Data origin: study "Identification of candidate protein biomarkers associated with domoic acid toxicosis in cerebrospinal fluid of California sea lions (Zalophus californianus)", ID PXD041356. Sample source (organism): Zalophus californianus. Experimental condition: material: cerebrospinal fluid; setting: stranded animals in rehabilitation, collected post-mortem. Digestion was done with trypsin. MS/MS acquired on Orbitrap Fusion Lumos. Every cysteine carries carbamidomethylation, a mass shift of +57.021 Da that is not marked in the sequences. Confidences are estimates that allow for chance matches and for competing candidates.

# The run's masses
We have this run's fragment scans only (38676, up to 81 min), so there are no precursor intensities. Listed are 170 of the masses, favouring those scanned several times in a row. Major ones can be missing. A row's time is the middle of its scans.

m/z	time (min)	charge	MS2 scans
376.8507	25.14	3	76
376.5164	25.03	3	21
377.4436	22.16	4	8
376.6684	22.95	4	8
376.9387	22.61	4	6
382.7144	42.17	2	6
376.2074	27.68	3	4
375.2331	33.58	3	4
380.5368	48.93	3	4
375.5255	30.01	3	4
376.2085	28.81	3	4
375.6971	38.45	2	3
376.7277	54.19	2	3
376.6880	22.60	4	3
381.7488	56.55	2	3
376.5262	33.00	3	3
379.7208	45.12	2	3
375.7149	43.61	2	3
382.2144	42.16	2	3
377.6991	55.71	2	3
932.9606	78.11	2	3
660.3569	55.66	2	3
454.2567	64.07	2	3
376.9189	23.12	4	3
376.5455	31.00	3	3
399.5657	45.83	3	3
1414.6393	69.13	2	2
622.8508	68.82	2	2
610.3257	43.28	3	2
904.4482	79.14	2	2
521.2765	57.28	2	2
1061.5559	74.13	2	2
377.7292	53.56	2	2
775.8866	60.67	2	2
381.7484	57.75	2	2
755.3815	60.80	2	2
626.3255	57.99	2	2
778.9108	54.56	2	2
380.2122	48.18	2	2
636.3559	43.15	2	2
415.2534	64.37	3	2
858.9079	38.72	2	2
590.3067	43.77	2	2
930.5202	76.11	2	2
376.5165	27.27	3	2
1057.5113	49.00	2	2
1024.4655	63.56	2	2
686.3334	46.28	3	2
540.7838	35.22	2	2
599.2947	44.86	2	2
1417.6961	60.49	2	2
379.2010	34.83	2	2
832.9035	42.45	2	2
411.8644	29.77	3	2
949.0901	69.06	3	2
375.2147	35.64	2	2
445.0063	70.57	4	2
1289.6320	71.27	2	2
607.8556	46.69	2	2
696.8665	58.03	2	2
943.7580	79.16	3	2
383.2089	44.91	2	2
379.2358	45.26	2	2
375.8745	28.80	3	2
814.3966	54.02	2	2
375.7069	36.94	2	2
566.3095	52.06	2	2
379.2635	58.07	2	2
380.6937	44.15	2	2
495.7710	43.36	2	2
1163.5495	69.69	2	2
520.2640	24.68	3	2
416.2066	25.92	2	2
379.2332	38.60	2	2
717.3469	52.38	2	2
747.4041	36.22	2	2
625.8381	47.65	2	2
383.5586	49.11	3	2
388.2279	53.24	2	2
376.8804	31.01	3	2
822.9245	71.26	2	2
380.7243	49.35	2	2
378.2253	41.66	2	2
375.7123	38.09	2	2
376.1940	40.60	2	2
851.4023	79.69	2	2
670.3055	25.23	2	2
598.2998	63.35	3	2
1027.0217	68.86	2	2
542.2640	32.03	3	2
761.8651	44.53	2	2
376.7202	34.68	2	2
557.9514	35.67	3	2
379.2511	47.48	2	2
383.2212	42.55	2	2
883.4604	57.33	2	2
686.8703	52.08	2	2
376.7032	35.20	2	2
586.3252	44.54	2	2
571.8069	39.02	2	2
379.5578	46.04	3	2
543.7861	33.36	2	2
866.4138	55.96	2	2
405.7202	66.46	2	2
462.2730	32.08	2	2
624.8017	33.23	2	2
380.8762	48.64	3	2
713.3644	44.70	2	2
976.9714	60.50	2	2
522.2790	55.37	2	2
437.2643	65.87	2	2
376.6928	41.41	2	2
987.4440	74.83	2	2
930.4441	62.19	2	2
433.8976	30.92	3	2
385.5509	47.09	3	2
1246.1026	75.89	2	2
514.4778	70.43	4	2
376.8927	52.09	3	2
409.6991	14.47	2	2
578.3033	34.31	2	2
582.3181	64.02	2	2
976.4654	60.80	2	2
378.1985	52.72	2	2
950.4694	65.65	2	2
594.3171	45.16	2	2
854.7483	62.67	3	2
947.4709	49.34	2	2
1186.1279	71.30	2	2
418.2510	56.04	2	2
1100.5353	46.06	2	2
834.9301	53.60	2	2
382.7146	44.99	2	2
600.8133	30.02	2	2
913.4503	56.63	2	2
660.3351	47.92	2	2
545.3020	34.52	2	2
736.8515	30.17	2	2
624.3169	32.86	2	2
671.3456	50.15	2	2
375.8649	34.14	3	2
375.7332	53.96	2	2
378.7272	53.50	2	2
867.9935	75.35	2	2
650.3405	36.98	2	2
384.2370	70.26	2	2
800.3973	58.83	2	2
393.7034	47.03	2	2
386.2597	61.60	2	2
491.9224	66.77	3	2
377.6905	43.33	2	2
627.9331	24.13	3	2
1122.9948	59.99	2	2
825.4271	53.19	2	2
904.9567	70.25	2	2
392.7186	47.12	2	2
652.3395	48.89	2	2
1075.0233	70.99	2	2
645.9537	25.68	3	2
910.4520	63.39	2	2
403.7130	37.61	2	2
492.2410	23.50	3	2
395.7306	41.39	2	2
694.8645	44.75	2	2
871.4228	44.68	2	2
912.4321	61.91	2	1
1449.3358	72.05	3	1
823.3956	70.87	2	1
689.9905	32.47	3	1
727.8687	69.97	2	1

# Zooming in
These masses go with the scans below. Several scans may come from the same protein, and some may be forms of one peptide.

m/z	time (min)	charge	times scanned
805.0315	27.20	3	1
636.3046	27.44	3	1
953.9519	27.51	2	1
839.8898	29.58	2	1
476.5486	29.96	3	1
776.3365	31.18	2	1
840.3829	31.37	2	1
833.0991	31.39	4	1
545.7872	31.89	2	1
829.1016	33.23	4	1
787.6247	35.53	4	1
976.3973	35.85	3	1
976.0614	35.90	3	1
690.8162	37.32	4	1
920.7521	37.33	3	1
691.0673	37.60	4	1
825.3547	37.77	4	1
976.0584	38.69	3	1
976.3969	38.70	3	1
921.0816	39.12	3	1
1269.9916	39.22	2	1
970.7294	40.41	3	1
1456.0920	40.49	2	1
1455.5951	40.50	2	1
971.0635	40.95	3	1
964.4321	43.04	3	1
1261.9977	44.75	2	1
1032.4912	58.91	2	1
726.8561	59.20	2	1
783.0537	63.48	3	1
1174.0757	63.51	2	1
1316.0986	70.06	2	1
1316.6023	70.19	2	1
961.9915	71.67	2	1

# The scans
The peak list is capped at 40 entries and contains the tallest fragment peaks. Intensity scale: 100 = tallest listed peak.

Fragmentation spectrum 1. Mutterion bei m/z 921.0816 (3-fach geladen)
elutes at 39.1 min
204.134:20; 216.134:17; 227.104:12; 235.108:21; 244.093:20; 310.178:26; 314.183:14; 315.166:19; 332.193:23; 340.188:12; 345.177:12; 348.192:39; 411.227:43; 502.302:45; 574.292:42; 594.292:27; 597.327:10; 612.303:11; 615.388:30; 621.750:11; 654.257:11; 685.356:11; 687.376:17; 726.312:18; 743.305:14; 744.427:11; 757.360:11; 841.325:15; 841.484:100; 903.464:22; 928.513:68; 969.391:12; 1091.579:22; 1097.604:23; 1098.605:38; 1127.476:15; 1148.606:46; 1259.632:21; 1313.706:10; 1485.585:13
Assigned peaks: {"841.484": "y8", "928.513": "y9", "1148.606": "y11", "502.302": "y5", "615.388": "y6", "332.193": "y3", "1091.579": "y10", "1259.632": "y12-NH3", "244.093": "int DQ", "204.134": "y2", "315.166": "y3-NH3", "726.312": "b6", "216.134": "b2", "841.325": "b7", "1127.476": "b10", "314.183": "y3-H2O", "1485.585": "b13", "340.188": "int PEL", "345.177": "b3", "969.391": "b8", "227.104": "int PE", "621.750": "b11++", "744.427": "y7"}
Call: SKEEN[Deamidated]HDQSADQDQGYSPELGLQGK
Confidence: 0.90

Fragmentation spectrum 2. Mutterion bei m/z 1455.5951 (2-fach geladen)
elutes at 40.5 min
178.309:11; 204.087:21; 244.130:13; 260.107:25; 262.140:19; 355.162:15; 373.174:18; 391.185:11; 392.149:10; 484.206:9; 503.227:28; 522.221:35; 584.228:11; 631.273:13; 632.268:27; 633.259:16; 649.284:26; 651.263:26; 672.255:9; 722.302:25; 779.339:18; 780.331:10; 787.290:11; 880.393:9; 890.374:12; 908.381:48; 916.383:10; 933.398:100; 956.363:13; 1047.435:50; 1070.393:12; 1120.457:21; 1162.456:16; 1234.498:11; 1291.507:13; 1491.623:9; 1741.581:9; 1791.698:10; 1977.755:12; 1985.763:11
Assigned peaks: {"933.398": "y8", "1047.435": "y9", "908.381": "b7", "522.221": "y4", "503.227": "b4", "632.268": "b5", "651.263": "y5", "260.107": "b2", "722.302": "y6", "1120.457": "b9", "262.140": "y2", "373.174": "y3-H2O", "779.339": "b6", "633.259": "y5-H2O", "1162.456": "y10", "1291.507": "y11", "244.130": "y2-H2O", "890.374": "b7-H2O", "1977.755": "b16", "1985.763": "y17-NH3", "1234.498": "b10", "391.185": "y3", "584.228": "int PDNQE", "916.383": "y8-NH3", "1491.623": "b12"}
Call: MQKDEFEPDNQEQEDNPNAEMEDK
Confidence: 0.99

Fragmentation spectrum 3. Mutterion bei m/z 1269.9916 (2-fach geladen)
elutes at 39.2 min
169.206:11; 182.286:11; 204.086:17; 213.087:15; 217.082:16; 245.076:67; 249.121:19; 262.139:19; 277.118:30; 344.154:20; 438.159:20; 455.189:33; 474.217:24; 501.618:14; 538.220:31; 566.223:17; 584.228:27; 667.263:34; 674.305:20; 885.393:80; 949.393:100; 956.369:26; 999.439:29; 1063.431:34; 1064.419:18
Assigned peaks: {"949.393": "y8", "885.393": "y8-CH4SO", "245.076": "b2", "1063.431": "y9", "667.263": "y5", "455.189": "int PDNQ", "538.220": "y4", "277.118": "int EF", "999.439": "y9-CH4SO", "584.228": "int PDNQE", "474.217": "y4-CH4SO", "262.139": "y2", "249.121": "int EF-CO", "217.082": "a2", "213.087": "int PD"}
Call: DEFEPDNQEQEDNPNAEM[Oxidation]EDK
Confidence: 0.90

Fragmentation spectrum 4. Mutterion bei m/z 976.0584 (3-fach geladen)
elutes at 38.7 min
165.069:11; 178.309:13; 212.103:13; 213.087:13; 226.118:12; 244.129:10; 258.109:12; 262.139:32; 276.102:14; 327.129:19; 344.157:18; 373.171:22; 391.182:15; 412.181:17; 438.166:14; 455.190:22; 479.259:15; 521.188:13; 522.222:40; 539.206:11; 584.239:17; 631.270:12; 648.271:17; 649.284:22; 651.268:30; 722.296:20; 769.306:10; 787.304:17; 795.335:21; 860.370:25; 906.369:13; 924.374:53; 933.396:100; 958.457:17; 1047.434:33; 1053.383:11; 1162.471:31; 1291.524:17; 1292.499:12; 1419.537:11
Compared with scan 2, the neutral mass is about 15.98 Da heavier. The peaks in common include scan 2's y3, y4, y5, y6, y8, y9, y10 and y11. Shifted by that mass: scan 2's b6 to 795.335, b7 to 924.374.
Assigned peaks: {"933.396": "y8", "924.374": "b7", "522.222": "y4", "1047.434": "y9", "262.139": "y2", "1162.471": "y10", "651.268": "y5", "373.171": "y3-H2O", "455.190": "int PDNQ", "795.335": "b6", "722.296": "y6", "327.129": "int PDN", "1291.524": "y11", "648.271": "b5", "412.181": "int PNAE", "391.182": "y3", "276.102": "b2", "213.087": "int PD", "521.188": "int DEFE", "906.369": "b7-H2O", "212.103": "b2-CH4SO", "258.109": "int QE", "244.129": "y2-H2O"}
Call: M[Oxidation]QKDEFEPDNQEQEDNPNAEMEDK
Confidence: 0.99

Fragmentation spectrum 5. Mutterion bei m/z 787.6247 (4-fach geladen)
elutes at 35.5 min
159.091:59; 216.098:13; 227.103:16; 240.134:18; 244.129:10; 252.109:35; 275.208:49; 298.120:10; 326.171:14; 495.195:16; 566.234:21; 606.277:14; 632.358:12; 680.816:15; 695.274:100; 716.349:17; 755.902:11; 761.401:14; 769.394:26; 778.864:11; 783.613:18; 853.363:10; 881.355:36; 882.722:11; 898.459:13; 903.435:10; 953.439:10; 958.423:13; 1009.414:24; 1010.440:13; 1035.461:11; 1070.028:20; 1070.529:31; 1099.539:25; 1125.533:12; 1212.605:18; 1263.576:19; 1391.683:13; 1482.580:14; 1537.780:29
Assigned peaks: {"695.274": "b6", "159.091": "imm. W", "275.208": "y2", "881.355": "b7", "252.109": "b2", "1070.529": "y18++ isotope", "1537.780": "y13", "769.394": "y13++", "1099.539": "y9", "1009.414": "b8", "566.234": "b5", "1070.028": "y18++", "1212.605": "y10", "495.195": "b4", "227.103": "int PE", "326.171": "int PEV", "1482.580": "b12", "761.401": "y6", "958.423": "b24+++", "216.098": "int QS", "898.459": "y7", "1125.533": "y19-NH3++", "632.358": "y5", "244.129": "int DK", "853.363": "a7"}
Call: HNQDAEWQSQEEKPEVISNHEEIDKK
Confidence: 0.99

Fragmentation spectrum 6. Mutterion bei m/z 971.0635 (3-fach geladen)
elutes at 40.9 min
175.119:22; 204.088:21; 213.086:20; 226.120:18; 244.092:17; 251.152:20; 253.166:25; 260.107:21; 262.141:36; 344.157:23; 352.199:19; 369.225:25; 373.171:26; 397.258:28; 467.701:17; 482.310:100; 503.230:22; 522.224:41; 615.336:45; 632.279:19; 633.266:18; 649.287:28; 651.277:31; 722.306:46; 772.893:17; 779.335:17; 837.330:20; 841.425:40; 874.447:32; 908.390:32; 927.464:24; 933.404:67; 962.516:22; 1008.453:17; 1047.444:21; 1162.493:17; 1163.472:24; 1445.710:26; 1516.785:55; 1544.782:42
Assigned peaks: {"933.404": "y8", "722.306": "y6", "522.224": "y4", "262.141": "y2", "908.390": "b7", "651.277": "y5", "373.171": "y3-H2O", "503.230": "b4", "1047.444": "y9", "260.107": "b2", "632.279": "b5", "633.266": "y5-H2O", "779.335": "b6"}
Call: MQKDEFEPDNQEQEDNPNAEMEDK via the M+1 peak
Confidence: 0.80

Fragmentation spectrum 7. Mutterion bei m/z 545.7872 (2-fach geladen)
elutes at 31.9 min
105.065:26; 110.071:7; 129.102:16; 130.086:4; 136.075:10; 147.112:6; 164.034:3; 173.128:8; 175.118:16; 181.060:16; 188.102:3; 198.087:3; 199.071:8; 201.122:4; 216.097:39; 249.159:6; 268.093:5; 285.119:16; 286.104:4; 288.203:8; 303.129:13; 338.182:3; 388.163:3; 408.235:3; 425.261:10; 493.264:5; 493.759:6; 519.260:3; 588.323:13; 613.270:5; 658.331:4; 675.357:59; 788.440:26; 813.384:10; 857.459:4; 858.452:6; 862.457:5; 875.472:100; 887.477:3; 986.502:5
Assigned peaks: {"875.472": "y7", "675.357": "y5", "216.097": "b2", "788.440": "y6", "175.118": "y1", "285.119": "b3-H2O", "303.129": "b3", "588.323": "y4", "136.075": "imm. Y", "425.261": "y3", "173.128": "int SI-CO", "288.203": "y2", "199.071": "b2-NH3", "110.071": "imm. H", "858.452": "y7-NH3", "493.759": "y8-NH3++", "986.502": "y8-NH3", "493.264": "y8-H2O++", "286.104": "b3-NH3", "857.459": "y7-H2O", "658.331": "y5-NH3", "201.122": "int SI", "198.087": "b2-H2O", "338.182": "y5++", "408.235": "y3-NH3", "388.163": "int SYH", "188.102": "a2"}
Call: SQSISYHLR
Confidence: 0.99

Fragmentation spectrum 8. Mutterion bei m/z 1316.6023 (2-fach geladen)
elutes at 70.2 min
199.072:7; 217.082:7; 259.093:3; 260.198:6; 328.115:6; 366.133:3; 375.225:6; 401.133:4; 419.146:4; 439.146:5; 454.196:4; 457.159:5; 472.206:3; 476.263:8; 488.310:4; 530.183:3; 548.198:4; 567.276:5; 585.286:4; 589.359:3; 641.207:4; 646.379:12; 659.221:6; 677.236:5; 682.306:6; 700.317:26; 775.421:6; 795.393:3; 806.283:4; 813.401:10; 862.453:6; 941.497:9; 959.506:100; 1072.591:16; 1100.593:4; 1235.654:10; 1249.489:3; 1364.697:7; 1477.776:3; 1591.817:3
Assigned peaks: {"959.506": "y9", "1072.591": "y10", "646.379": "y6", "1235.654": "y11", "941.497": "y9-H2O", "1364.697": "y12", "199.072": "int ES-H2O", "217.082": "int ES", "862.453": "y8", "659.221": "b6-H2O", "328.115": "b3-H2O", "775.421": "y7", "260.198": "y2", "375.225": "y3", "457.159": "b4-H2O", "585.286": "int PSEGTL", "806.283": "b7-H2O", "488.310": "y4", "1477.776": "y13", "1591.817": "y14", "472.206": "int PSEGT", "1249.489": "b11-H2O", "259.093": "b2", "589.359": "y5"}
Call: EESESDFSENLEYIPSEGTLDLK via the M+1 peak
Confidence: 0.99

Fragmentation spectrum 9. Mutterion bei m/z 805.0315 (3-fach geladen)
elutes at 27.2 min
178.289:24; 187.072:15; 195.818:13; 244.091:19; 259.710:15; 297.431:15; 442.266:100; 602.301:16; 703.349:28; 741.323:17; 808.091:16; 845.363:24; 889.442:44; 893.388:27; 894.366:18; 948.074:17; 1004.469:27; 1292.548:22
Assigned peaks: {"442.266": "y4", "889.442": "y8", "703.349": "y6", "893.388": "y15++", "1004.469": "y9", "1292.548": "y11", "244.091": "int DQ", "602.301": "y5", "187.072": "b2"}
Call: ADQQGKPHCVCQDSVTCPPTK
Confidence: 0.90

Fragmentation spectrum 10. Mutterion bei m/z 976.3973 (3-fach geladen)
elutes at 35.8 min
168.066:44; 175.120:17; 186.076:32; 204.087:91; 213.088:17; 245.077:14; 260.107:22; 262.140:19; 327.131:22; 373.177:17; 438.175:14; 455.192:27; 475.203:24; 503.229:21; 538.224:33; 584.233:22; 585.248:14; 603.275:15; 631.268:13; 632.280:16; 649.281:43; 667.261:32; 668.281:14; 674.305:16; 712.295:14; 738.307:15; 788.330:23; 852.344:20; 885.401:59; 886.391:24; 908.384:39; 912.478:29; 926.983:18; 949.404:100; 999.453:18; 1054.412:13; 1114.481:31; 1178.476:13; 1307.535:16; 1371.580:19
Assigned peaks: {"949.404": "y8", "885.401": "y8-CH4SO", "908.384": "b7", "538.224": "y4", "667.261": "y5", "455.192": "int PDNQ", "475.203": "y8++", "260.107": "b2", "584.233": "int PDNQE", "327.131": "int PDN", "503.229": "b4", "852.344": "y7", "262.140": "y2", "1371.580": "y12-CH4SO", "373.177": "y3-H2O", "674.305": "y6-CH4SO", "1307.535": "y11", "632.280": "b5", "738.307": "y6", "712.295": "int PDNQEQ", "1178.476": "y10"}
Call: MQKDEFEPDNQEQEDNPNAEM[Oxidation]EDK via the M+1 peak
Confidence: 0.90

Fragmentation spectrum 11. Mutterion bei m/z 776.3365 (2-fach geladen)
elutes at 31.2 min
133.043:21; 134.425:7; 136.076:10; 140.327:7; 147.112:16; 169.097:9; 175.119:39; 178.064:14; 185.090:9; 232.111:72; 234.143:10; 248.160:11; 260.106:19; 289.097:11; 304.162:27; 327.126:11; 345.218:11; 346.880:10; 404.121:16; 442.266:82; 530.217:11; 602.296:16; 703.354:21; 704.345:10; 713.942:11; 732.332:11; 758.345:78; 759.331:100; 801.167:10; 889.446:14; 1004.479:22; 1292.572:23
Compared with scan 9, the neutral mass is about 861.41 Da lighter. The peaks in common include scan 9's y4, y5, y6, y8, y9 and y11.
Assigned peaks: {"442.266": "y4", "232.111": "a2", "1292.572": "y11", "1004.479": "y9", "703.354": "y6", "133.043": "a1", "260.106": "b2", "602.296": "y5", "147.112": "y1", "404.121": "int CQD", "889.446": "y8", "248.160": "y2", "345.218": "y3", "289.097": "int CQ"}
Call: CVCQDSVTCPPTK
Confidence: 0.99

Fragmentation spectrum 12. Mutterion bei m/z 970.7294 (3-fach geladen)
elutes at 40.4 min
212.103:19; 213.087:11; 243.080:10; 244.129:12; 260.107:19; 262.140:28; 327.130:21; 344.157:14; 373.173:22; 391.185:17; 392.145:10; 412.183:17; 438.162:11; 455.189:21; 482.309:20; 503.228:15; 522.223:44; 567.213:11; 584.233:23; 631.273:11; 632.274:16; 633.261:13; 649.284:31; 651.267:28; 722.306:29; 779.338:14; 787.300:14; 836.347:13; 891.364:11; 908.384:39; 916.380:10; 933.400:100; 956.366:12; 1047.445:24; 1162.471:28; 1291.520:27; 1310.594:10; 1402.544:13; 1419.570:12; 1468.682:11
The same neutral mass as scan 2, at another charge and at about the same time. Recurring here: that scan's y3, y4, y5, y6, y8, y9, y10 and y11.
Assigned peaks: {"933.400": "y8", "522.223": "y4", "908.384": "b7", "722.306": "y6", "262.140": "y2", "1162.471": "y10", "651.267": "y5", "1291.520": "y11", "1047.445": "y9", "584.233": "int PDNQE", "373.173": "y3-H2O", "327.130": "int PDN", "455.189": "int PDNQ", "212.103": "int NP", "260.107": "b2", "412.183": "int PNAE", "391.185": "y3", "632.274": "b5", "503.228": "b4", "779.338": "b6", "836.347": "y7", "633.261": "y5-H2O", "1402.544": "y12-NH3", "1419.570": "y12", "244.129": "y2-H2O", "891.364": "b7-NH3", "213.087": "int PD", "916.380": "y8-NH3", "243.080": "b2-NH3", "392.145": "int DEF"}
Call: MQKDEFEPDNQEQEDNPNAEMEDK
Confidence: 0.99

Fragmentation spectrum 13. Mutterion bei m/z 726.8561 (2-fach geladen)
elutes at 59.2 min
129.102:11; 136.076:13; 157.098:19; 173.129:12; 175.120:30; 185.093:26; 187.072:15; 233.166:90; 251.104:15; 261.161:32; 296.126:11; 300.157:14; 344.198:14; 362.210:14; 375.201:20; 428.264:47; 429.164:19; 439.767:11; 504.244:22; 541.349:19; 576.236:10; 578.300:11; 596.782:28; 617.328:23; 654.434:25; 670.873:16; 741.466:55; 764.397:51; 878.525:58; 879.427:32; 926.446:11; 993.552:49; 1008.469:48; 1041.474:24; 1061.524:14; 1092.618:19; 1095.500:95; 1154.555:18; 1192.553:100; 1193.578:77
Assigned peaks: {"1192.553": "y10", "1095.500": "y9", "233.166": "a2", "764.397": "y6", "1008.469": "y8", "879.427": "y7", "261.161": "b2", "175.120": "y1", "596.782": "y10++", "185.093": "int PS", "617.328": "y5", "504.244": "y4", "375.201": "y3", "157.098": "int PS-CO", "429.164": "int PSED", "576.236": "int PSEDF"}
Call: FIPSEDFIEAER
Confidence: 0.99
Likely also present: IFTVDHSLLPVGR (2+), giving b3 362.210, y4 428.264, y5 541.349, y6 654.434, y7 741.466, y8 878.525, y9 993.552, y10 1092.618

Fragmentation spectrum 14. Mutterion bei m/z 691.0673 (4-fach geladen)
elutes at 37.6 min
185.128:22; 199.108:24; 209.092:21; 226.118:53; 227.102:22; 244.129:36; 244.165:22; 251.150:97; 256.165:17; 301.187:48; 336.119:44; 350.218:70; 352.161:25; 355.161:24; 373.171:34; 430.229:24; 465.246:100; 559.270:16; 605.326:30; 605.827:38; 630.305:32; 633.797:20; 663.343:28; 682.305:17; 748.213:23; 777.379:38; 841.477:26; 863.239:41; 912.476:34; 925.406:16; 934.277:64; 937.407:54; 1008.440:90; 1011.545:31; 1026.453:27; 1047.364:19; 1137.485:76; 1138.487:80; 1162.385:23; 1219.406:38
Assigned peaks: {"630.305": "y12-NH3++", "841.477": "y8", "199.108": "b2-NH3"}
Call: SKEENHDQSADQDQGYSPELGLQGK via the M+1 peak
Confidence: 0.35

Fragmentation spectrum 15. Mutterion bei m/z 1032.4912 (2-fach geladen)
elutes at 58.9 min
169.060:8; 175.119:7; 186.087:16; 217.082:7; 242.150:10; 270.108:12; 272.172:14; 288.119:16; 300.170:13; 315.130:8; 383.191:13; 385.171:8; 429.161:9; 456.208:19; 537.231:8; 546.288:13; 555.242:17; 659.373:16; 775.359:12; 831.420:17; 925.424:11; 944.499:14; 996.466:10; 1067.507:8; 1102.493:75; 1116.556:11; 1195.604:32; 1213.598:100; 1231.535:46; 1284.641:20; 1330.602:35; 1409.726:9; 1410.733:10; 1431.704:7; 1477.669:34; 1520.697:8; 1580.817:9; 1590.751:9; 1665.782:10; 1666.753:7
Assigned peaks: {"1102.493": "y10", "1231.535": "y11", "1330.602": "y12", "1477.669": "y13", "456.208": "b5-H2O", "288.119": "int SEA", "272.172": "y2", "270.108": "int SEA-H2O", "775.359": "y7", "1590.751": "y14", "385.171": "b4-H2O", "175.119": "y1"}
Call: SVSEALFVEPTESGNNMPR
Confidence: 0.90

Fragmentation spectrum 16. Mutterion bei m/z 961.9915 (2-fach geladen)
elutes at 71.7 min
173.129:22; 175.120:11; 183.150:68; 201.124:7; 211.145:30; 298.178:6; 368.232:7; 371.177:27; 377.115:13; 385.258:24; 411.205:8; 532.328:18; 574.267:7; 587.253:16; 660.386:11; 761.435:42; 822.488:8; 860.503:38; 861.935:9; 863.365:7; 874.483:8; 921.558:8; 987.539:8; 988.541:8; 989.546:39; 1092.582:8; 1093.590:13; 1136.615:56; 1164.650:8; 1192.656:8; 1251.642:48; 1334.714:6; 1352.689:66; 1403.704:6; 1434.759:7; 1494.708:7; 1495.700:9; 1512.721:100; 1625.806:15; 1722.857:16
Assigned peaks: {"1512.721": "y12", "183.150": "int IP-CO", "1352.689": "y11", "1136.615": "y9", "1251.642": "y10", "761.435": "y6", "989.546": "y8", "860.503": "y7", "211.145": "int IP", "371.177": "int PIC", "385.258": "y3", "173.129": "a2", "532.328": "y4", "587.253": "int PICTD", "1722.857": "y14", "1625.806": "y13", "377.115": "int CTD", "175.120": "y1", "660.386": "y5", "1495.700": "y12-NH3", "861.935": "y14++", "201.124": "b2", "368.232": "y3-NH3", "1494.708": "y12-H2O", "298.178": "b3"}
Call: SIPICTDFEVTQFPLR
Confidence: 0.99

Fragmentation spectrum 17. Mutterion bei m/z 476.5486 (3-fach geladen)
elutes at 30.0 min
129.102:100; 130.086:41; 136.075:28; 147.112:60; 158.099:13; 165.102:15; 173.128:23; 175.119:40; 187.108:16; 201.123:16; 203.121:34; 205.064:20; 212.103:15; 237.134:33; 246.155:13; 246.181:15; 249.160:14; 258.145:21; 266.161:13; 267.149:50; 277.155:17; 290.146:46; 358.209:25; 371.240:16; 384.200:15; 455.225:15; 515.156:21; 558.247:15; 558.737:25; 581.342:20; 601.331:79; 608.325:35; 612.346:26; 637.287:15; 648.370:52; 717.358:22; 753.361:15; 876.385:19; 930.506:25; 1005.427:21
Assigned peaks: {"129.102": "y1-H2O", "601.331": "y5", "147.112": "y1", "267.149": "a2", "130.086": "y1-NH3", "558.737": "y9-NH3++", "1005.427": "y8", "876.385": "y7", "187.108": "y3-NH3++", "455.225": "int DPNK", "558.247": "y9-H2O++"}
Call: FFQECDPNKDK
Confidence: 0.90

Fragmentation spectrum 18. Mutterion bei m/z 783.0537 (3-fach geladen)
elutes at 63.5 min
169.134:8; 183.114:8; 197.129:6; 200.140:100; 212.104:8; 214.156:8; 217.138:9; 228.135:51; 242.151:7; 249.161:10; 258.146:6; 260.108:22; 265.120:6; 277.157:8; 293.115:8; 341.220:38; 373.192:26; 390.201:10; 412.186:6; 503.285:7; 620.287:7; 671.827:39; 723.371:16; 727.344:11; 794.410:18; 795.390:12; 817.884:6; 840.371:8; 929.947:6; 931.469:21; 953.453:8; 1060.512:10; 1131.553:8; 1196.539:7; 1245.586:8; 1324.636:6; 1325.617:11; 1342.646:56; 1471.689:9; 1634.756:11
Assigned peaks: {"200.140": "a2", "1342.646": "y12", "228.135": "b2", "671.827": "y12++", "341.220": "b3", "373.192": "int LMQ", "260.108": "int MQ", "931.469": "y8", "794.410": "y7", "723.371": "y6", "1325.617": "y12-NH3", "727.344": "y13-H2O++", "1634.756": "y14", "390.201": "y3", "1060.512": "y9", "249.161": "int LY-CO", "1471.689": "y13", "293.115": "int YE", "1131.553": "y10", "214.156": "int QL-CO", "277.157": "int LY", "212.104": "int PN", "1245.586": "y11", "242.151": "int QL", "620.287": "int PNAEHA", "503.285": "y4", "817.884": "y14++", "412.186": "int EPNA", "929.947": "y16-NH3++", "265.120": "int YE-CO", "258.146": "y2-H2O", "1324.636": "y12-H2O"}
Call: NILMQLYEPNAEHAGYLNEK
Confidence: 0.99

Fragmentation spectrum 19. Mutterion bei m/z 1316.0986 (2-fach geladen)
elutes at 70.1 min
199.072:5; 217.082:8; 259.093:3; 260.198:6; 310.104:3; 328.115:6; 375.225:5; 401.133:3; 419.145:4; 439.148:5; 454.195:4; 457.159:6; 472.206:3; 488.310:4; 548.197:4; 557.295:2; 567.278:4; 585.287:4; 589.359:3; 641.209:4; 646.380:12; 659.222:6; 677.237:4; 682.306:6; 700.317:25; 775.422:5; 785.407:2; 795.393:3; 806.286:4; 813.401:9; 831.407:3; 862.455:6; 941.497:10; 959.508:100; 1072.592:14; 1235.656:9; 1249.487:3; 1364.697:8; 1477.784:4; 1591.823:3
Assigned peaks: {"959.508": "y9", "1072.592": "y10", "646.380": "y6", "941.497": "y9-H2O", "1235.656": "y11", "217.082": "int ES", "1364.697": "y12", "328.115": "b3-H2O", "260.198": "y2", "862.455": "y8", "659.222": "b6-H2O", "457.159": "b4-H2O", "199.072": "int ES-H2O", "375.225": "y3", "775.422": "y7", "488.310": "y4", "419.145": "int SESD", "585.287": "int PSEGTL", "806.286": "b7-H2O", "1477.784": "y13", "259.093": "b2", "1591.823": "y14", "589.359": "y5", "472.206": "int PSEGT", "1249.487": "b11-H2O"}
Call: EESESDFSENLEYIPSEGTLDLK
Confidence: 0.99

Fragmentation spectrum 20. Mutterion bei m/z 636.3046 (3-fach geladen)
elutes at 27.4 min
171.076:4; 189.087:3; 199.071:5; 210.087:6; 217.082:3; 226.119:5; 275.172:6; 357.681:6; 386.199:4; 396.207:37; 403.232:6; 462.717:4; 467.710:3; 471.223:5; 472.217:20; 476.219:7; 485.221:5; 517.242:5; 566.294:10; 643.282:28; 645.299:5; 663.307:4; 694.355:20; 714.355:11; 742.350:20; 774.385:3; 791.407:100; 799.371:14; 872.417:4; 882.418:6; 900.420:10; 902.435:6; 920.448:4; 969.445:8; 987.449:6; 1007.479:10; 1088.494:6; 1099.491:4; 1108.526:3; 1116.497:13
Assigned peaks: {"791.407": "y8", "396.207": "y8++", "643.282": "b6", "694.355": "y7", "472.217": "b4", "742.350": "b7", "799.371": "b8", "1116.497": "b11", "714.355": "a7", "566.294": "y5", "900.420": "b9", "1007.479": "y10", "969.445": "b10-H2O", "987.449": "b10", "1088.494": "a11", "275.172": "y3", "902.435": "y9-H2O", "403.232": "y4", "882.418": "b9-H2O", "485.221": "b10-H2O++", "517.242": "int PGAYQ", "226.119": "int PGA", "199.071": "int SE-H2O", "920.448": "y9", "171.076": "int TS-H2O", "189.087": "int TS", "1108.526": "y11", "774.385": "y8-NH3", "217.082": "int SE"}
Call: AREN[Deamidated]GNVGTSEPGAYQGAK
Confidence: 0.90

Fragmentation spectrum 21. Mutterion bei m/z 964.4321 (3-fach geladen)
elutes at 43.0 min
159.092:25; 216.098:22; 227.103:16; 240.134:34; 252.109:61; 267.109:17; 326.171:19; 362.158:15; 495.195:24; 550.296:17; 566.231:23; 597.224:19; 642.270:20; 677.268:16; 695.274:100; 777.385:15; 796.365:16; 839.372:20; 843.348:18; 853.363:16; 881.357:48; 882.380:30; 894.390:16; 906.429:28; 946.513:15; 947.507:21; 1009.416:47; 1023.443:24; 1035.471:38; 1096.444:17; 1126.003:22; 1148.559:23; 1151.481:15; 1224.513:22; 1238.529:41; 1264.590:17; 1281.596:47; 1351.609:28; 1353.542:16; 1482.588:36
Against scan 5, the neutral mass is about 256.20 Da lighter. Shared peaks include scan 5's b2, b4, b5, b6, b7, b8 and b12. Moved by the same mass: scan 5's y7 to 642.270 (y5 here), y9 to 843.348 (y7 here), y13 to 1281.596 (y11 here).
Assigned peaks: {"695.274": "b6", "252.109": "b2", "881.357": "b7", "1009.416": "b8", "1281.596": "y11", "1482.588": "b12", "159.092": "imm. W", "495.195": "b4", "566.231": "b5", "216.098": "int QS", "1224.513": "b10", "642.270": "y5", "326.171": "int PEV", "843.348": "y7", "267.109": "int HE", "1096.444": "b9", "1353.542": "b11", "227.103": "int PE", "853.363": "a7", "362.158": "b3-H2O"}
Call: HNQDAEWQSQEEKPEVISNHEEID
Confidence: 0.99

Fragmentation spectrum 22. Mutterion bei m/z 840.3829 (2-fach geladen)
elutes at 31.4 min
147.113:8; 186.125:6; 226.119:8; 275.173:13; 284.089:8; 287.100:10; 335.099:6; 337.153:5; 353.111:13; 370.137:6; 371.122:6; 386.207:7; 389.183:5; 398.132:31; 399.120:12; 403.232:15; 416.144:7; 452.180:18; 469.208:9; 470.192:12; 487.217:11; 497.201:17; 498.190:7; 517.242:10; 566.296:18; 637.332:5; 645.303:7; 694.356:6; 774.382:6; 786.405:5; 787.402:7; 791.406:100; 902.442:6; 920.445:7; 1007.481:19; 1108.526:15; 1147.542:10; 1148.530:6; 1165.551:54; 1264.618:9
Against scan 20, the neutral mass is about 227.14 Da lighter. Shared peaks include scan 20's y3, y4, y5, y7, y8, y9, y10 and y11. Moved by the same mass: scan 20's b6 to 416.144 (b4 here).
Assigned peaks: {"791.406": "y8", "1165.551": "y12", "398.132": "b4-H2O", "1007.481": "y10", "566.296": "y5", "497.201": "b5-H2O", "1108.526": "y11", "403.232": "y4", "275.173": "y3", "399.120": "b4-NH3", "287.100": "int N[Deamidated]GN", "1147.542": "y12-H2O", "517.242": "int PGAYQ", "1264.618": "y13", "284.089": "b3-H2O", "226.119": "int PGA", "147.113": "y1", "386.207": "y4-NH3", "920.445": "y9", "498.190": "b5-NH3", "416.144": "b4", "902.442": "y9-H2O", "694.356": "y7", "774.382": "y8-NH3", "1148.530": "y12-NH3", "637.332": "y6", "389.183": "int PGAY"}
Call: EN[Deamidated]GNVGTSEPGAYQGAK
Confidence: 0.90

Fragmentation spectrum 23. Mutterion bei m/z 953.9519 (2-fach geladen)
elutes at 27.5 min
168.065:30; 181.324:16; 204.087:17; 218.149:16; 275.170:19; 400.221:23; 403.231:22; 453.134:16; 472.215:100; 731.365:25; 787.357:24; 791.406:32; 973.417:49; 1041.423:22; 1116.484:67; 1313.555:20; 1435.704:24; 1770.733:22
Same neutral mass as scan 20, at another charge and at about the same time. Recurring here: that scan's b4, b11, y3, y4 and y8.
Assigned peaks: {"472.215": "b4", "1116.484": "b11", "791.406": "y8", "1435.704": "y15", "403.231": "y4", "275.170": "y3", "218.149": "y2"}
Call: AREN[Deamidated]GNVGTSEPGAYQGAK
Confidence: 0.75

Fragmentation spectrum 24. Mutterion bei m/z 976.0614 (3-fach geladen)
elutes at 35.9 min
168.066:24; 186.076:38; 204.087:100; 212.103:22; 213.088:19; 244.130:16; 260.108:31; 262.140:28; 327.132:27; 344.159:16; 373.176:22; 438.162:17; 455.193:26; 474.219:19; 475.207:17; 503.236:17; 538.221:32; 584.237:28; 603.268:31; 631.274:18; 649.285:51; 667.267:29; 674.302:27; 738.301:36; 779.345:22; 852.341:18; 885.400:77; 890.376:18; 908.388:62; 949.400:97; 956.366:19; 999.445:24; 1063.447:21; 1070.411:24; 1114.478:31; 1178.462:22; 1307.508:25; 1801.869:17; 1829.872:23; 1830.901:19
Relative to scan 2, the neutral mass is about 15.99 Da heavier. Recurring here: that scan's b2, b4, b6, b7 and y2. Shifted by that mass: scan 2's y4 to 538.221, y6 to 738.301, y8 to 949.400, y10 to 1178.462, y11 to 1307.508.
Assigned peaks: {"949.400": "y8", "885.400": "y8-CH4SO", "908.388": "b7", "738.301": "y6", "538.221": "y4", "260.108": "b2", "1114.478": "y10-CH4SO", "603.268": "y5-CH4SO", "667.267": "y5", "262.140": "y2", "584.237": "int PDNQE", "327.132": "int PDN", "674.302": "y6-CH4SO", "455.193": "int PDNQ", "1307.508": "y11", "999.445": "y9-CH4SO", "1178.462": "y10", "779.345": "b6", "212.103": "int NP", "373.176": "y3-H2O", "1063.447": "y9", "474.219": "y4-CH4SO", "213.088": "int PD", "852.341": "y7", "890.376": "b7-H2O", "503.236": "b4", "475.207": "y8++", "244.130": "y2-H2O"}
Call: MQKDEFEPDNQEQEDNPNAEM[Oxidation]EDK
Confidence: 0.99

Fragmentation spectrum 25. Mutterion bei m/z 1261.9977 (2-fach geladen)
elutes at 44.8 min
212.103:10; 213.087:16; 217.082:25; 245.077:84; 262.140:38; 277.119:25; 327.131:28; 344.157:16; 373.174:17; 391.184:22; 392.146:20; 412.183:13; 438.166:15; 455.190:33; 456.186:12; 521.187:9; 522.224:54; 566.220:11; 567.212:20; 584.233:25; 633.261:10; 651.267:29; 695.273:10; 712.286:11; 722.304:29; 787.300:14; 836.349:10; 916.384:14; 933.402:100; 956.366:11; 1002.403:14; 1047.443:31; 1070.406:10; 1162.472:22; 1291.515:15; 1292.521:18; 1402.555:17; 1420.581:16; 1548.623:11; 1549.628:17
Against scan 3, the neutral mass is about 15.99 Da lighter. The peaks in common include scan 3's b2 and y2. Moved by the same mass: scan 3's y4 to 522.224, y5 to 651.267, y8 to 933.402, y9 to 1047.443.
Assigned peaks: {"933.402": "y8", "245.077": "b2", "522.224": "y4", "262.140": "y2", "455.190": "int PDNQ", "1047.443": "y9", "722.304": "y6", "651.267": "y5", "327.131": "int PDN", "584.233": "int PDNQE", "217.082": "a2", "277.119": "int EF", "391.184": "y3", "1162.472": "y10", "392.146": "b3", "1292.521": "y11 isotope", "1549.628": "y13 isotope", "373.174": "y3-H2O", "1402.555": "y12-NH3", "213.087": "int PD", "1291.515": "y11", "412.183": "int PNAE", "1548.623": "y13", "836.349": "y7", "212.103": "int NP", "633.261": "y5-H2O", "521.187": "b4"}
Call: DEFEPDNQEQEDNPNAEMEDK
Confidence: 0.99

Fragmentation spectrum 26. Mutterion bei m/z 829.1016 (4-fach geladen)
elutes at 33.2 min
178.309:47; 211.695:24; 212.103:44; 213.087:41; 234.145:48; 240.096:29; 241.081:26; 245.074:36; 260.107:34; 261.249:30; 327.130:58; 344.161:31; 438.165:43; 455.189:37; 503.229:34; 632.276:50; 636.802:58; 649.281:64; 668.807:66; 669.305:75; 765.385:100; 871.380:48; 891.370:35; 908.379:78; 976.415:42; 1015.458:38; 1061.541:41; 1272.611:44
Relative to scan 24, the neutral mass is about 387.21 Da heavier. Shared peaks include scan 24's b2, b4 and b7. Moved by the same mass, divided by the ion's charge: that scan's y8++ to 668.807 (y12++ here).
Assigned peaks: {"908.379": "b7", "669.305": "y12++ isotope", "668.807": "y12++", "327.130": "int PDN", "632.276": "b5", "234.145": "y2", "1272.611": "y12-CH4SO", "976.415": "y17++", "455.189": "int PDNQ", "260.107": "b2", "503.229": "b4"}
Call: MQKDEFEPDNQEQEDNPNAEM[Oxidation]EDKTASK
Confidence: 0.90

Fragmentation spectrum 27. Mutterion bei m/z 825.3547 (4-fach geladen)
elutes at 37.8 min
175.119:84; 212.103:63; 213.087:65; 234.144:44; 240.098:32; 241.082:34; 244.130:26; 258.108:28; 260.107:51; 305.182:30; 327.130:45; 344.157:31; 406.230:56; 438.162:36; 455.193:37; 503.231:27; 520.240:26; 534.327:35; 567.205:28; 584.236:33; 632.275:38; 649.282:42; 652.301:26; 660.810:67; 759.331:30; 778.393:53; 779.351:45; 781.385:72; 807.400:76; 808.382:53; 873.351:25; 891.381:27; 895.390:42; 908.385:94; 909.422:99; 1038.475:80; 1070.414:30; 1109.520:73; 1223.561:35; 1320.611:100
Assigned peaks: {"1320.611": "y12", "908.385": "b7", "1038.475": "y9", "1109.520": "y10", "660.810": "y12++", "213.087": "int PD", "212.103": "int NP", "406.230": "y4", "778.393": "y7", "260.107": "b2", "779.351": "b6", "327.130": "int PDN", "234.144": "y2", "895.390": "y16-NH3++", "632.275": "b5", "455.193": "int PDNQ", "1223.561": "y11", "534.327": "y5", "584.236": "int PDNQE", "240.098": "int QE-H2O", "305.182": "y3", "258.108": "int QE", "503.231": "b4", "652.301": "y12-NH3++", "520.240": "int KDEF", "244.130": "int KD"}
Call: MQKDEFEPDNQEQEDNPNAEMEDKTASK via the M+1 peak
Confidence: 0.95

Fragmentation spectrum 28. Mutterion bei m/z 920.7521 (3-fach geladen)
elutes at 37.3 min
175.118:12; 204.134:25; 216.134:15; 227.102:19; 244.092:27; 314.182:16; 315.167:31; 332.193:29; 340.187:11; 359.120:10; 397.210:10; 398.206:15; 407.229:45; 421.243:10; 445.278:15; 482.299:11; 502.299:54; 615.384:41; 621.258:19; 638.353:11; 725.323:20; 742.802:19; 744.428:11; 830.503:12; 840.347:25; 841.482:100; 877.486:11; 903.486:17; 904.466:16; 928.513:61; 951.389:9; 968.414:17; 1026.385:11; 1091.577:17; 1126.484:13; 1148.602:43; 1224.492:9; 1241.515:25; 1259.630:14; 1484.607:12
Against scan 1, the neutral mass is about 0.99 Da lighter. Recurring here: scan 1's y3, y5, y6, y7, y8, y9, y10 and y11. Moved by the same mass, divided by the ion's charge: scan 1's b6 to 725.323, b7 to 840.347, b8 to 968.414, b10 to 1126.484, b11++ to 621.258.
Assigned peaks: {"841.482": "y8", "928.513": "y9", "502.299": "y5", "1148.602": "y11", "615.384": "y6", "315.167": "y3-NH3", "332.193": "y3", "244.092": "int EN", "204.134": "y2", "840.347": "b7", "1241.515": "b11", "725.323": "b6", "742.802": "b13++", "227.102": "int PE", "621.258": "b11++", "968.414": "b8", "1091.577": "y10", "314.182": "y3-H2O", "445.278": "y4", "216.134": "b2", "1259.630": "y12-NH3", "1126.484": "b10", "1484.607": "b13", "744.428": "y7", "638.353": "int PELGLQ", "340.187": "int PEL", "421.243": "y8++", "397.210": "int PELG", "359.120": "int DQD", "1224.492": "b11-NH3", "951.389": "b8-NH3"}
Call: SKEENHDQSADQDQGYSPELGLQGK
Confidence: 0.99

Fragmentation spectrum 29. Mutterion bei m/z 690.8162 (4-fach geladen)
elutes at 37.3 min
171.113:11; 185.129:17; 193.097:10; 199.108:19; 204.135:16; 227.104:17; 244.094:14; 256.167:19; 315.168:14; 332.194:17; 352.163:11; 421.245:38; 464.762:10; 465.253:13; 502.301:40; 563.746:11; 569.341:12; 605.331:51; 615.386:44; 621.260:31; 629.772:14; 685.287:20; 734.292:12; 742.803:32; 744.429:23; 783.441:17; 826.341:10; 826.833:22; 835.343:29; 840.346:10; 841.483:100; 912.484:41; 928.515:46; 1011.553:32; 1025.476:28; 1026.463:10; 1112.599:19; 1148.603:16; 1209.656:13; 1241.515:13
The same neutral mass as scan 28, in a different charge state and at about the same time. The peaks in common include that scan's y3, y5, y6, y7, y8, y8++, y9 and y11.
Assigned peaks: {"841.483": "y8", "928.515": "y9", "615.386": "y6", "502.301": "y5", "421.245": "y8++", "742.803": "b13++", "621.260": "b11++", "835.343": "b15++", "744.429": "y7", "826.833": "b15-NH3++", "685.287": "b12++", "199.108": "b2-NH3", "227.104": "int PE", "332.194": "y3", "1148.603": "y11", "204.135": "y2", "244.094": "int EN", "315.168": "y3-NH3", "1241.515": "b11", "734.292": "b13-NH3++", "563.746": "b10++", "171.113": "int LG", "826.341": "b15-H2O++", "840.346": "b7", "464.762": "y9++"}
Call: SKEENHDQSADQDQGYSPELGLQGK
Confidence: 0.99

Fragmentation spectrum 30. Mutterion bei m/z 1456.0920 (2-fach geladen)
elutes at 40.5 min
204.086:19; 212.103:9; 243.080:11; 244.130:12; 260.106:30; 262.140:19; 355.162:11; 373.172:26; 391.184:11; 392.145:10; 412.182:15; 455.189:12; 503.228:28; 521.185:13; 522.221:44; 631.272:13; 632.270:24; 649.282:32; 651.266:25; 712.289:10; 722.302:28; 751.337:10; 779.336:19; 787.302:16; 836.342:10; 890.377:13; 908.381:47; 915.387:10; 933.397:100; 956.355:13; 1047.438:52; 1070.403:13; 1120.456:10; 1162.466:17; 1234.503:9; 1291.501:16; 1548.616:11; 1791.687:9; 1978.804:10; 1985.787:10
Assigned peaks: {"933.397": "y8", "1047.438": "y9", "908.381": "b7", "522.221": "y4", "260.106": "b2", "503.228": "b4", "722.302": "y6", "373.172": "y3-H2O", "651.266": "y5", "632.270": "b5", "779.336": "b6", "262.140": "y2", "1162.466": "y10", "1291.501": "y11", "412.182": "int PNAE", "521.185": "int DEFE", "890.377": "b7-H2O", "455.189": "int PDNQ", "244.130": "y2-H2O", "391.184": "y3", "243.080": "b2-NH3", "1548.616": "y13", "836.342": "y7", "915.387": "y8-H2O", "712.289": "int PDNQEQ", "392.145": "int DEF", "1120.456": "b9", "1234.503": "b10", "212.103": "int NP"}
Call: MQKDEFEPDNQEQEDNPNAEMEDK via the M+1 peak
Confidence: 0.80
Lower-ranked matches: MQKDEFEPDNQ[Deamidated]EQEDNPNAEMEDK (prob. 0.10)

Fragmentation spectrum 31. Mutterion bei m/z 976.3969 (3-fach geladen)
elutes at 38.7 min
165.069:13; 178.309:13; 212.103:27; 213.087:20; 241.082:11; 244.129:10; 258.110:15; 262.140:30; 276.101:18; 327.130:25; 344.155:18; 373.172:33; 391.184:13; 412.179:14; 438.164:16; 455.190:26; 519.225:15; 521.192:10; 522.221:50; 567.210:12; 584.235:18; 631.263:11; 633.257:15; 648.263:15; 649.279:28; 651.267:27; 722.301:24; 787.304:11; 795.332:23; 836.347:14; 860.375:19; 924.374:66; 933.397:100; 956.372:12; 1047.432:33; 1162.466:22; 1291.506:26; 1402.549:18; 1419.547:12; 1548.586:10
Assigned peaks: {"933.397": "y8", "924.374": "b7", "522.221": "y4", "1047.432": "y9", "373.172": "y3-H2O", "262.140": "y2", "651.267": "y5", "212.103": "b2-CH4SO", "455.190": "int PDNQ", "1291.506": "y11", "327.130": "int PDN", "722.301": "y6", "795.332": "b6", "1162.466": "y10", "213.087": "int PD", "860.375": "b7-CH4SO", "276.101": "b2", "1402.549": "y12-NH3", "648.263": "b5", "258.110": "int QE", "633.257": "y5-H2O", "519.225": "b4", "836.347": "y7", "412.179": "int PNAE", "391.184": "y3", "244.129": "y2-H2O"}
Call: M[Oxidation]QKDEFEPDNQEQEDNPNAEMEDK via the M+1 peak
Confidence: 0.98

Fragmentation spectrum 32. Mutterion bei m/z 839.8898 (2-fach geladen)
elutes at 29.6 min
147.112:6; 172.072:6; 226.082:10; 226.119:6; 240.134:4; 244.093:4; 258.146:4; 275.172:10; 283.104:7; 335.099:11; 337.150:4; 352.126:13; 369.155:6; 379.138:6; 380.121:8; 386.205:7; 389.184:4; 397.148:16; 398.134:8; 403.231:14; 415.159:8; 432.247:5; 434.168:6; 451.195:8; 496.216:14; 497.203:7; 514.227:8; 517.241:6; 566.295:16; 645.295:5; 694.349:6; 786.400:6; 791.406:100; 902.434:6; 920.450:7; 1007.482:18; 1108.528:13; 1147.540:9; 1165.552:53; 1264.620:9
Against scan 22, this peptide measures about 0.99 Da lighter. Shared peaks include scan 22's y5, y7, y8, y9, y10, y11, y12 and y13. Shifted by that mass: scan 22's b4 to 415.159.
Assigned peaks: {"791.406": "y8", "1165.552": "y12", "1007.482": "y10", "397.148": "b4-H2O", "566.295": "y5", "496.216": "b5-H2O", "403.231": "y4", "1108.528": "y11", "226.082": "b2-H2O", "275.172": "y3", "1147.540": "y12-H2O", "1264.620": "y13", "398.134": "b4-NH3", "415.159": "b4", "514.227": "b5", "283.104": "b3-H2O", "920.450": "y9", "386.205": "y4-NH3", "497.203": "b5-NH3", "902.434": "y9-H2O", "694.349": "y7", "517.241": "int PGAYQ", "172.072": "int NG", "226.119": "int PGA", "147.112": "y1", "258.146": "y3-NH3", "244.093": "b2", "389.184": "int PGAY"}
Call: ENGNVGTSEPGAYQGAK
Confidence: 0.99

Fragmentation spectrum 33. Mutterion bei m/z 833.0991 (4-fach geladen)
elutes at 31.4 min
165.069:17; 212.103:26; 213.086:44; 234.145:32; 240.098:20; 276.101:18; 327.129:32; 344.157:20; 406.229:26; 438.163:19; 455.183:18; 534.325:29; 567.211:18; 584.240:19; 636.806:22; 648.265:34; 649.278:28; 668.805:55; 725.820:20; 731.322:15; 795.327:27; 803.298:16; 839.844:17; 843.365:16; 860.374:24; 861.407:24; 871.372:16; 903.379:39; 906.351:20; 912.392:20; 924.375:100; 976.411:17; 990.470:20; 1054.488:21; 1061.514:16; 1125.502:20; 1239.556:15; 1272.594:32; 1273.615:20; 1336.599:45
Relative to scan 26, the neutral mass is about 15.99 Da heavier. The peaks in common include scan 26's y2, y12++ and y17++. Shifted by that mass: scan 26's b2 to 276.101, b5 to 648.265, b7 to 924.375.
Assigned peaks: {"924.375": "b7", "668.805": "y12++", "1336.599": "y12", "213.086": "int PD", "903.379": "y16-NH3++", "648.265": "b5", "234.145": "y2", "327.129": "int PDN", "534.325": "y5", "795.327": "b6", "406.229": "y4", "212.103": "b2-CH4SO", "860.374": "b7-CH4SO", "636.806": "y12-CH4SO++", "990.470": "y9-CH4SO", "906.351": "b7-H2O", "725.820": "y13++", "1125.502": "y10", "276.101": "b2", "976.411": "y17++", "1061.514": "y10-CH4SO", "1239.556": "y11"}
Call: M[Oxidation]QKDEFEPDNQEQEDNPNAEM[Oxidation]EDKTASK
Confidence: 0.90

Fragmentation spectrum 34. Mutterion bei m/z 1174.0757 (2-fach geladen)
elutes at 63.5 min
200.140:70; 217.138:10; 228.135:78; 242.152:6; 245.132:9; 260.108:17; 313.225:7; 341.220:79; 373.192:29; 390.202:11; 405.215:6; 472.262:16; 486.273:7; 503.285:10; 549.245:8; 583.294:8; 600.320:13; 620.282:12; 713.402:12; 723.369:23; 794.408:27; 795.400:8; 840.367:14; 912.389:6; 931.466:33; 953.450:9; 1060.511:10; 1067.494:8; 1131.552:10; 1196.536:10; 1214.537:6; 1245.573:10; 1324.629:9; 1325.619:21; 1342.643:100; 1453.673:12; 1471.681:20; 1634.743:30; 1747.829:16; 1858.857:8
Same neutral mass as scan 18, in a different charge state and at about the same time. The peaks in common include scan 18's y6, y7, y8, y9, y10, y12, y13 and y14.
Assigned peaks: {"1342.643": "y12", "341.220": "b3", "228.135": "b2", "200.140": "a2", "931.466": "y8", "1634.743": "y14", "373.192": "int LMQ", "794.408": "y7", "723.369": "y6", "1325.619": "y12-NH3", "1471.681": "y13", "260.108": "int MQ", "1747.829": "y15", "472.262": "b4", "600.320": "b5", "1453.673": "y13-H2O", "713.402": "b6", "620.282": "int PNAEHA", "390.202": "y3", "1131.552": "y10", "217.138": "int LM-CO", "1060.511": "y9", "503.285": "y4", "245.132": "int LM", "1324.629": "y12-H2O", "1858.857": "y16-NH3", "549.245": "int PNAEH", "583.294": "b5-NH3", "313.225": "a3", "486.273": "int ILMQ", "242.152": "int QL", "405.215": "int QLY"}
Call: NILMQLYEPNAEHAGYLNEK
Confidence: 0.99

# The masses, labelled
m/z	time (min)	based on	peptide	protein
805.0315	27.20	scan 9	ADQQGKPHCVCQDSVTCPPTK	SPARCL1
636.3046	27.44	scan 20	AREN[Deamidated]GNVGTSEPGAYQGAK	SPARCL1
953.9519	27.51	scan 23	AREN[Deamidated]GNVGTSEPGAYQGAK (uncertain)	SPARCL1, if the peptide is right
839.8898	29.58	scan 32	ENGNVGTSEPGAYQGAK	SPARCL1
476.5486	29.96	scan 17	FFQECDPNKDK	SPARCL1
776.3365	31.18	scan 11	CVCQDSVTCPPTK	SPARCL1
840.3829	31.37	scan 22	EN[Deamidated]GNVGTSEPGAYQGAK	SPARCL1
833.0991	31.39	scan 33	M[Oxidation]QKDEFEPDNQEQEDNPNAEM[Oxidation]EDKTASK	SPARCL1
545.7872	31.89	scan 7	SQSISYHLR	SPARCL1
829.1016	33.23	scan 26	MQKDEFEPDNQEQEDNPNAEM[Oxidation]EDKTASK	SPARCL1
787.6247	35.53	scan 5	HNQDAEWQSQEEKPEVISNHEEIDKK	SPARCL1
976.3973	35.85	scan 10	MQKDEFEPDNQEQEDNPNAEM[Oxidation]EDK via the M+1 peak	SPARCL1
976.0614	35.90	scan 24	MQKDEFEPDNQEQEDNPNAEM[Oxidation]EDK	SPARCL1
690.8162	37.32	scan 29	SKEENHDQSADQDQGYSPELGLQGK	SPARCL1
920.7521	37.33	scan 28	SKEENHDQSADQDQGYSPELGLQGK	SPARCL1
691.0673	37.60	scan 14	SKEENHDQSADQDQGYSPELGLQGK via the M+1 peak (only a guess)	SPARCL1, if the peptide is right
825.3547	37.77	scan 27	MQKDEFEPDNQEQEDNPNAEMEDKTASK via the M+1 peak	SPARCL1
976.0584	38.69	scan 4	M[Oxidation]QKDEFEPDNQEQEDNPNAEMEDK	SPARCL1
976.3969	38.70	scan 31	M[Oxidation]QKDEFEPDNQEQEDNPNAEMEDK via the M+1 peak	SPARCL1
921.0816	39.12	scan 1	SKEEN[Deamidated]HDQSADQDQGYSPELGLQGK	SPARCL1
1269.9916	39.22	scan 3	DEFEPDNQEQEDNPNAEM[Oxidation]EDK	SPARCL1
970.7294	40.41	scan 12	MQKDEFEPDNQEQEDNPNAEMEDK	SPARCL1
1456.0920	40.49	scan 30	MQKDEFEPDNQEQEDNPNAEMEDK via the M+1 peak (uncertain)	SPARCL1
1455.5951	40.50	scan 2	MQKDEFEPDNQEQEDNPNAEMEDK	SPARCL1
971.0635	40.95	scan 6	MQKDEFEPDNQEQEDNPNAEMEDK via the M+1 peak (uncertain)	SPARCL1, if the peptide is right
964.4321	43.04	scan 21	HNQDAEWQSQEEKPEVISNHEEID	SPARCL1
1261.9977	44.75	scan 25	DEFEPDNQEQEDNPNAEMEDK	SPARCL1
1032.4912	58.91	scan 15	SVSEALFVEPTESGNNMPR	SPARCL1
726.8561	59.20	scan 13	FIPSEDFIEAER	SPARCL1
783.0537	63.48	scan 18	NILMQLYEPNAEHAGYLNEK	SPARCL1
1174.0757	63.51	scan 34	NILMQLYEPNAEHAGYLNEK	SPARCL1
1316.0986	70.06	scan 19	EESESDFSENLEYIPSEGTLDLK	SPARCL1
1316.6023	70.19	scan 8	EESESDFSENLEYIPSEGTLDLK via the M+1 peak	SPARCL1
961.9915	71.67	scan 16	SIPICTDFEVTQFPLR	SPARCL1

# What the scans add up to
- Scans 1, 2, 3, 4, 5, 7, 8, 9, 10, 11, 12, 13, 15, 16, 17, 18, 19, 20, 21, 22, 24, 25, 26, 27, 28, 29, 30, 31, 32, 33 and 34: 17 peptides of SPARC-like protein 1 (SPARCL1, A0A6J2DC08). These scans cover residues 85-132, 265-292, 296-340, 362-382, 392-410, 448-468, 513-528, 535-554 and 632-642 of its 666 residues. Scans 6, 14 and 23 may belong here too.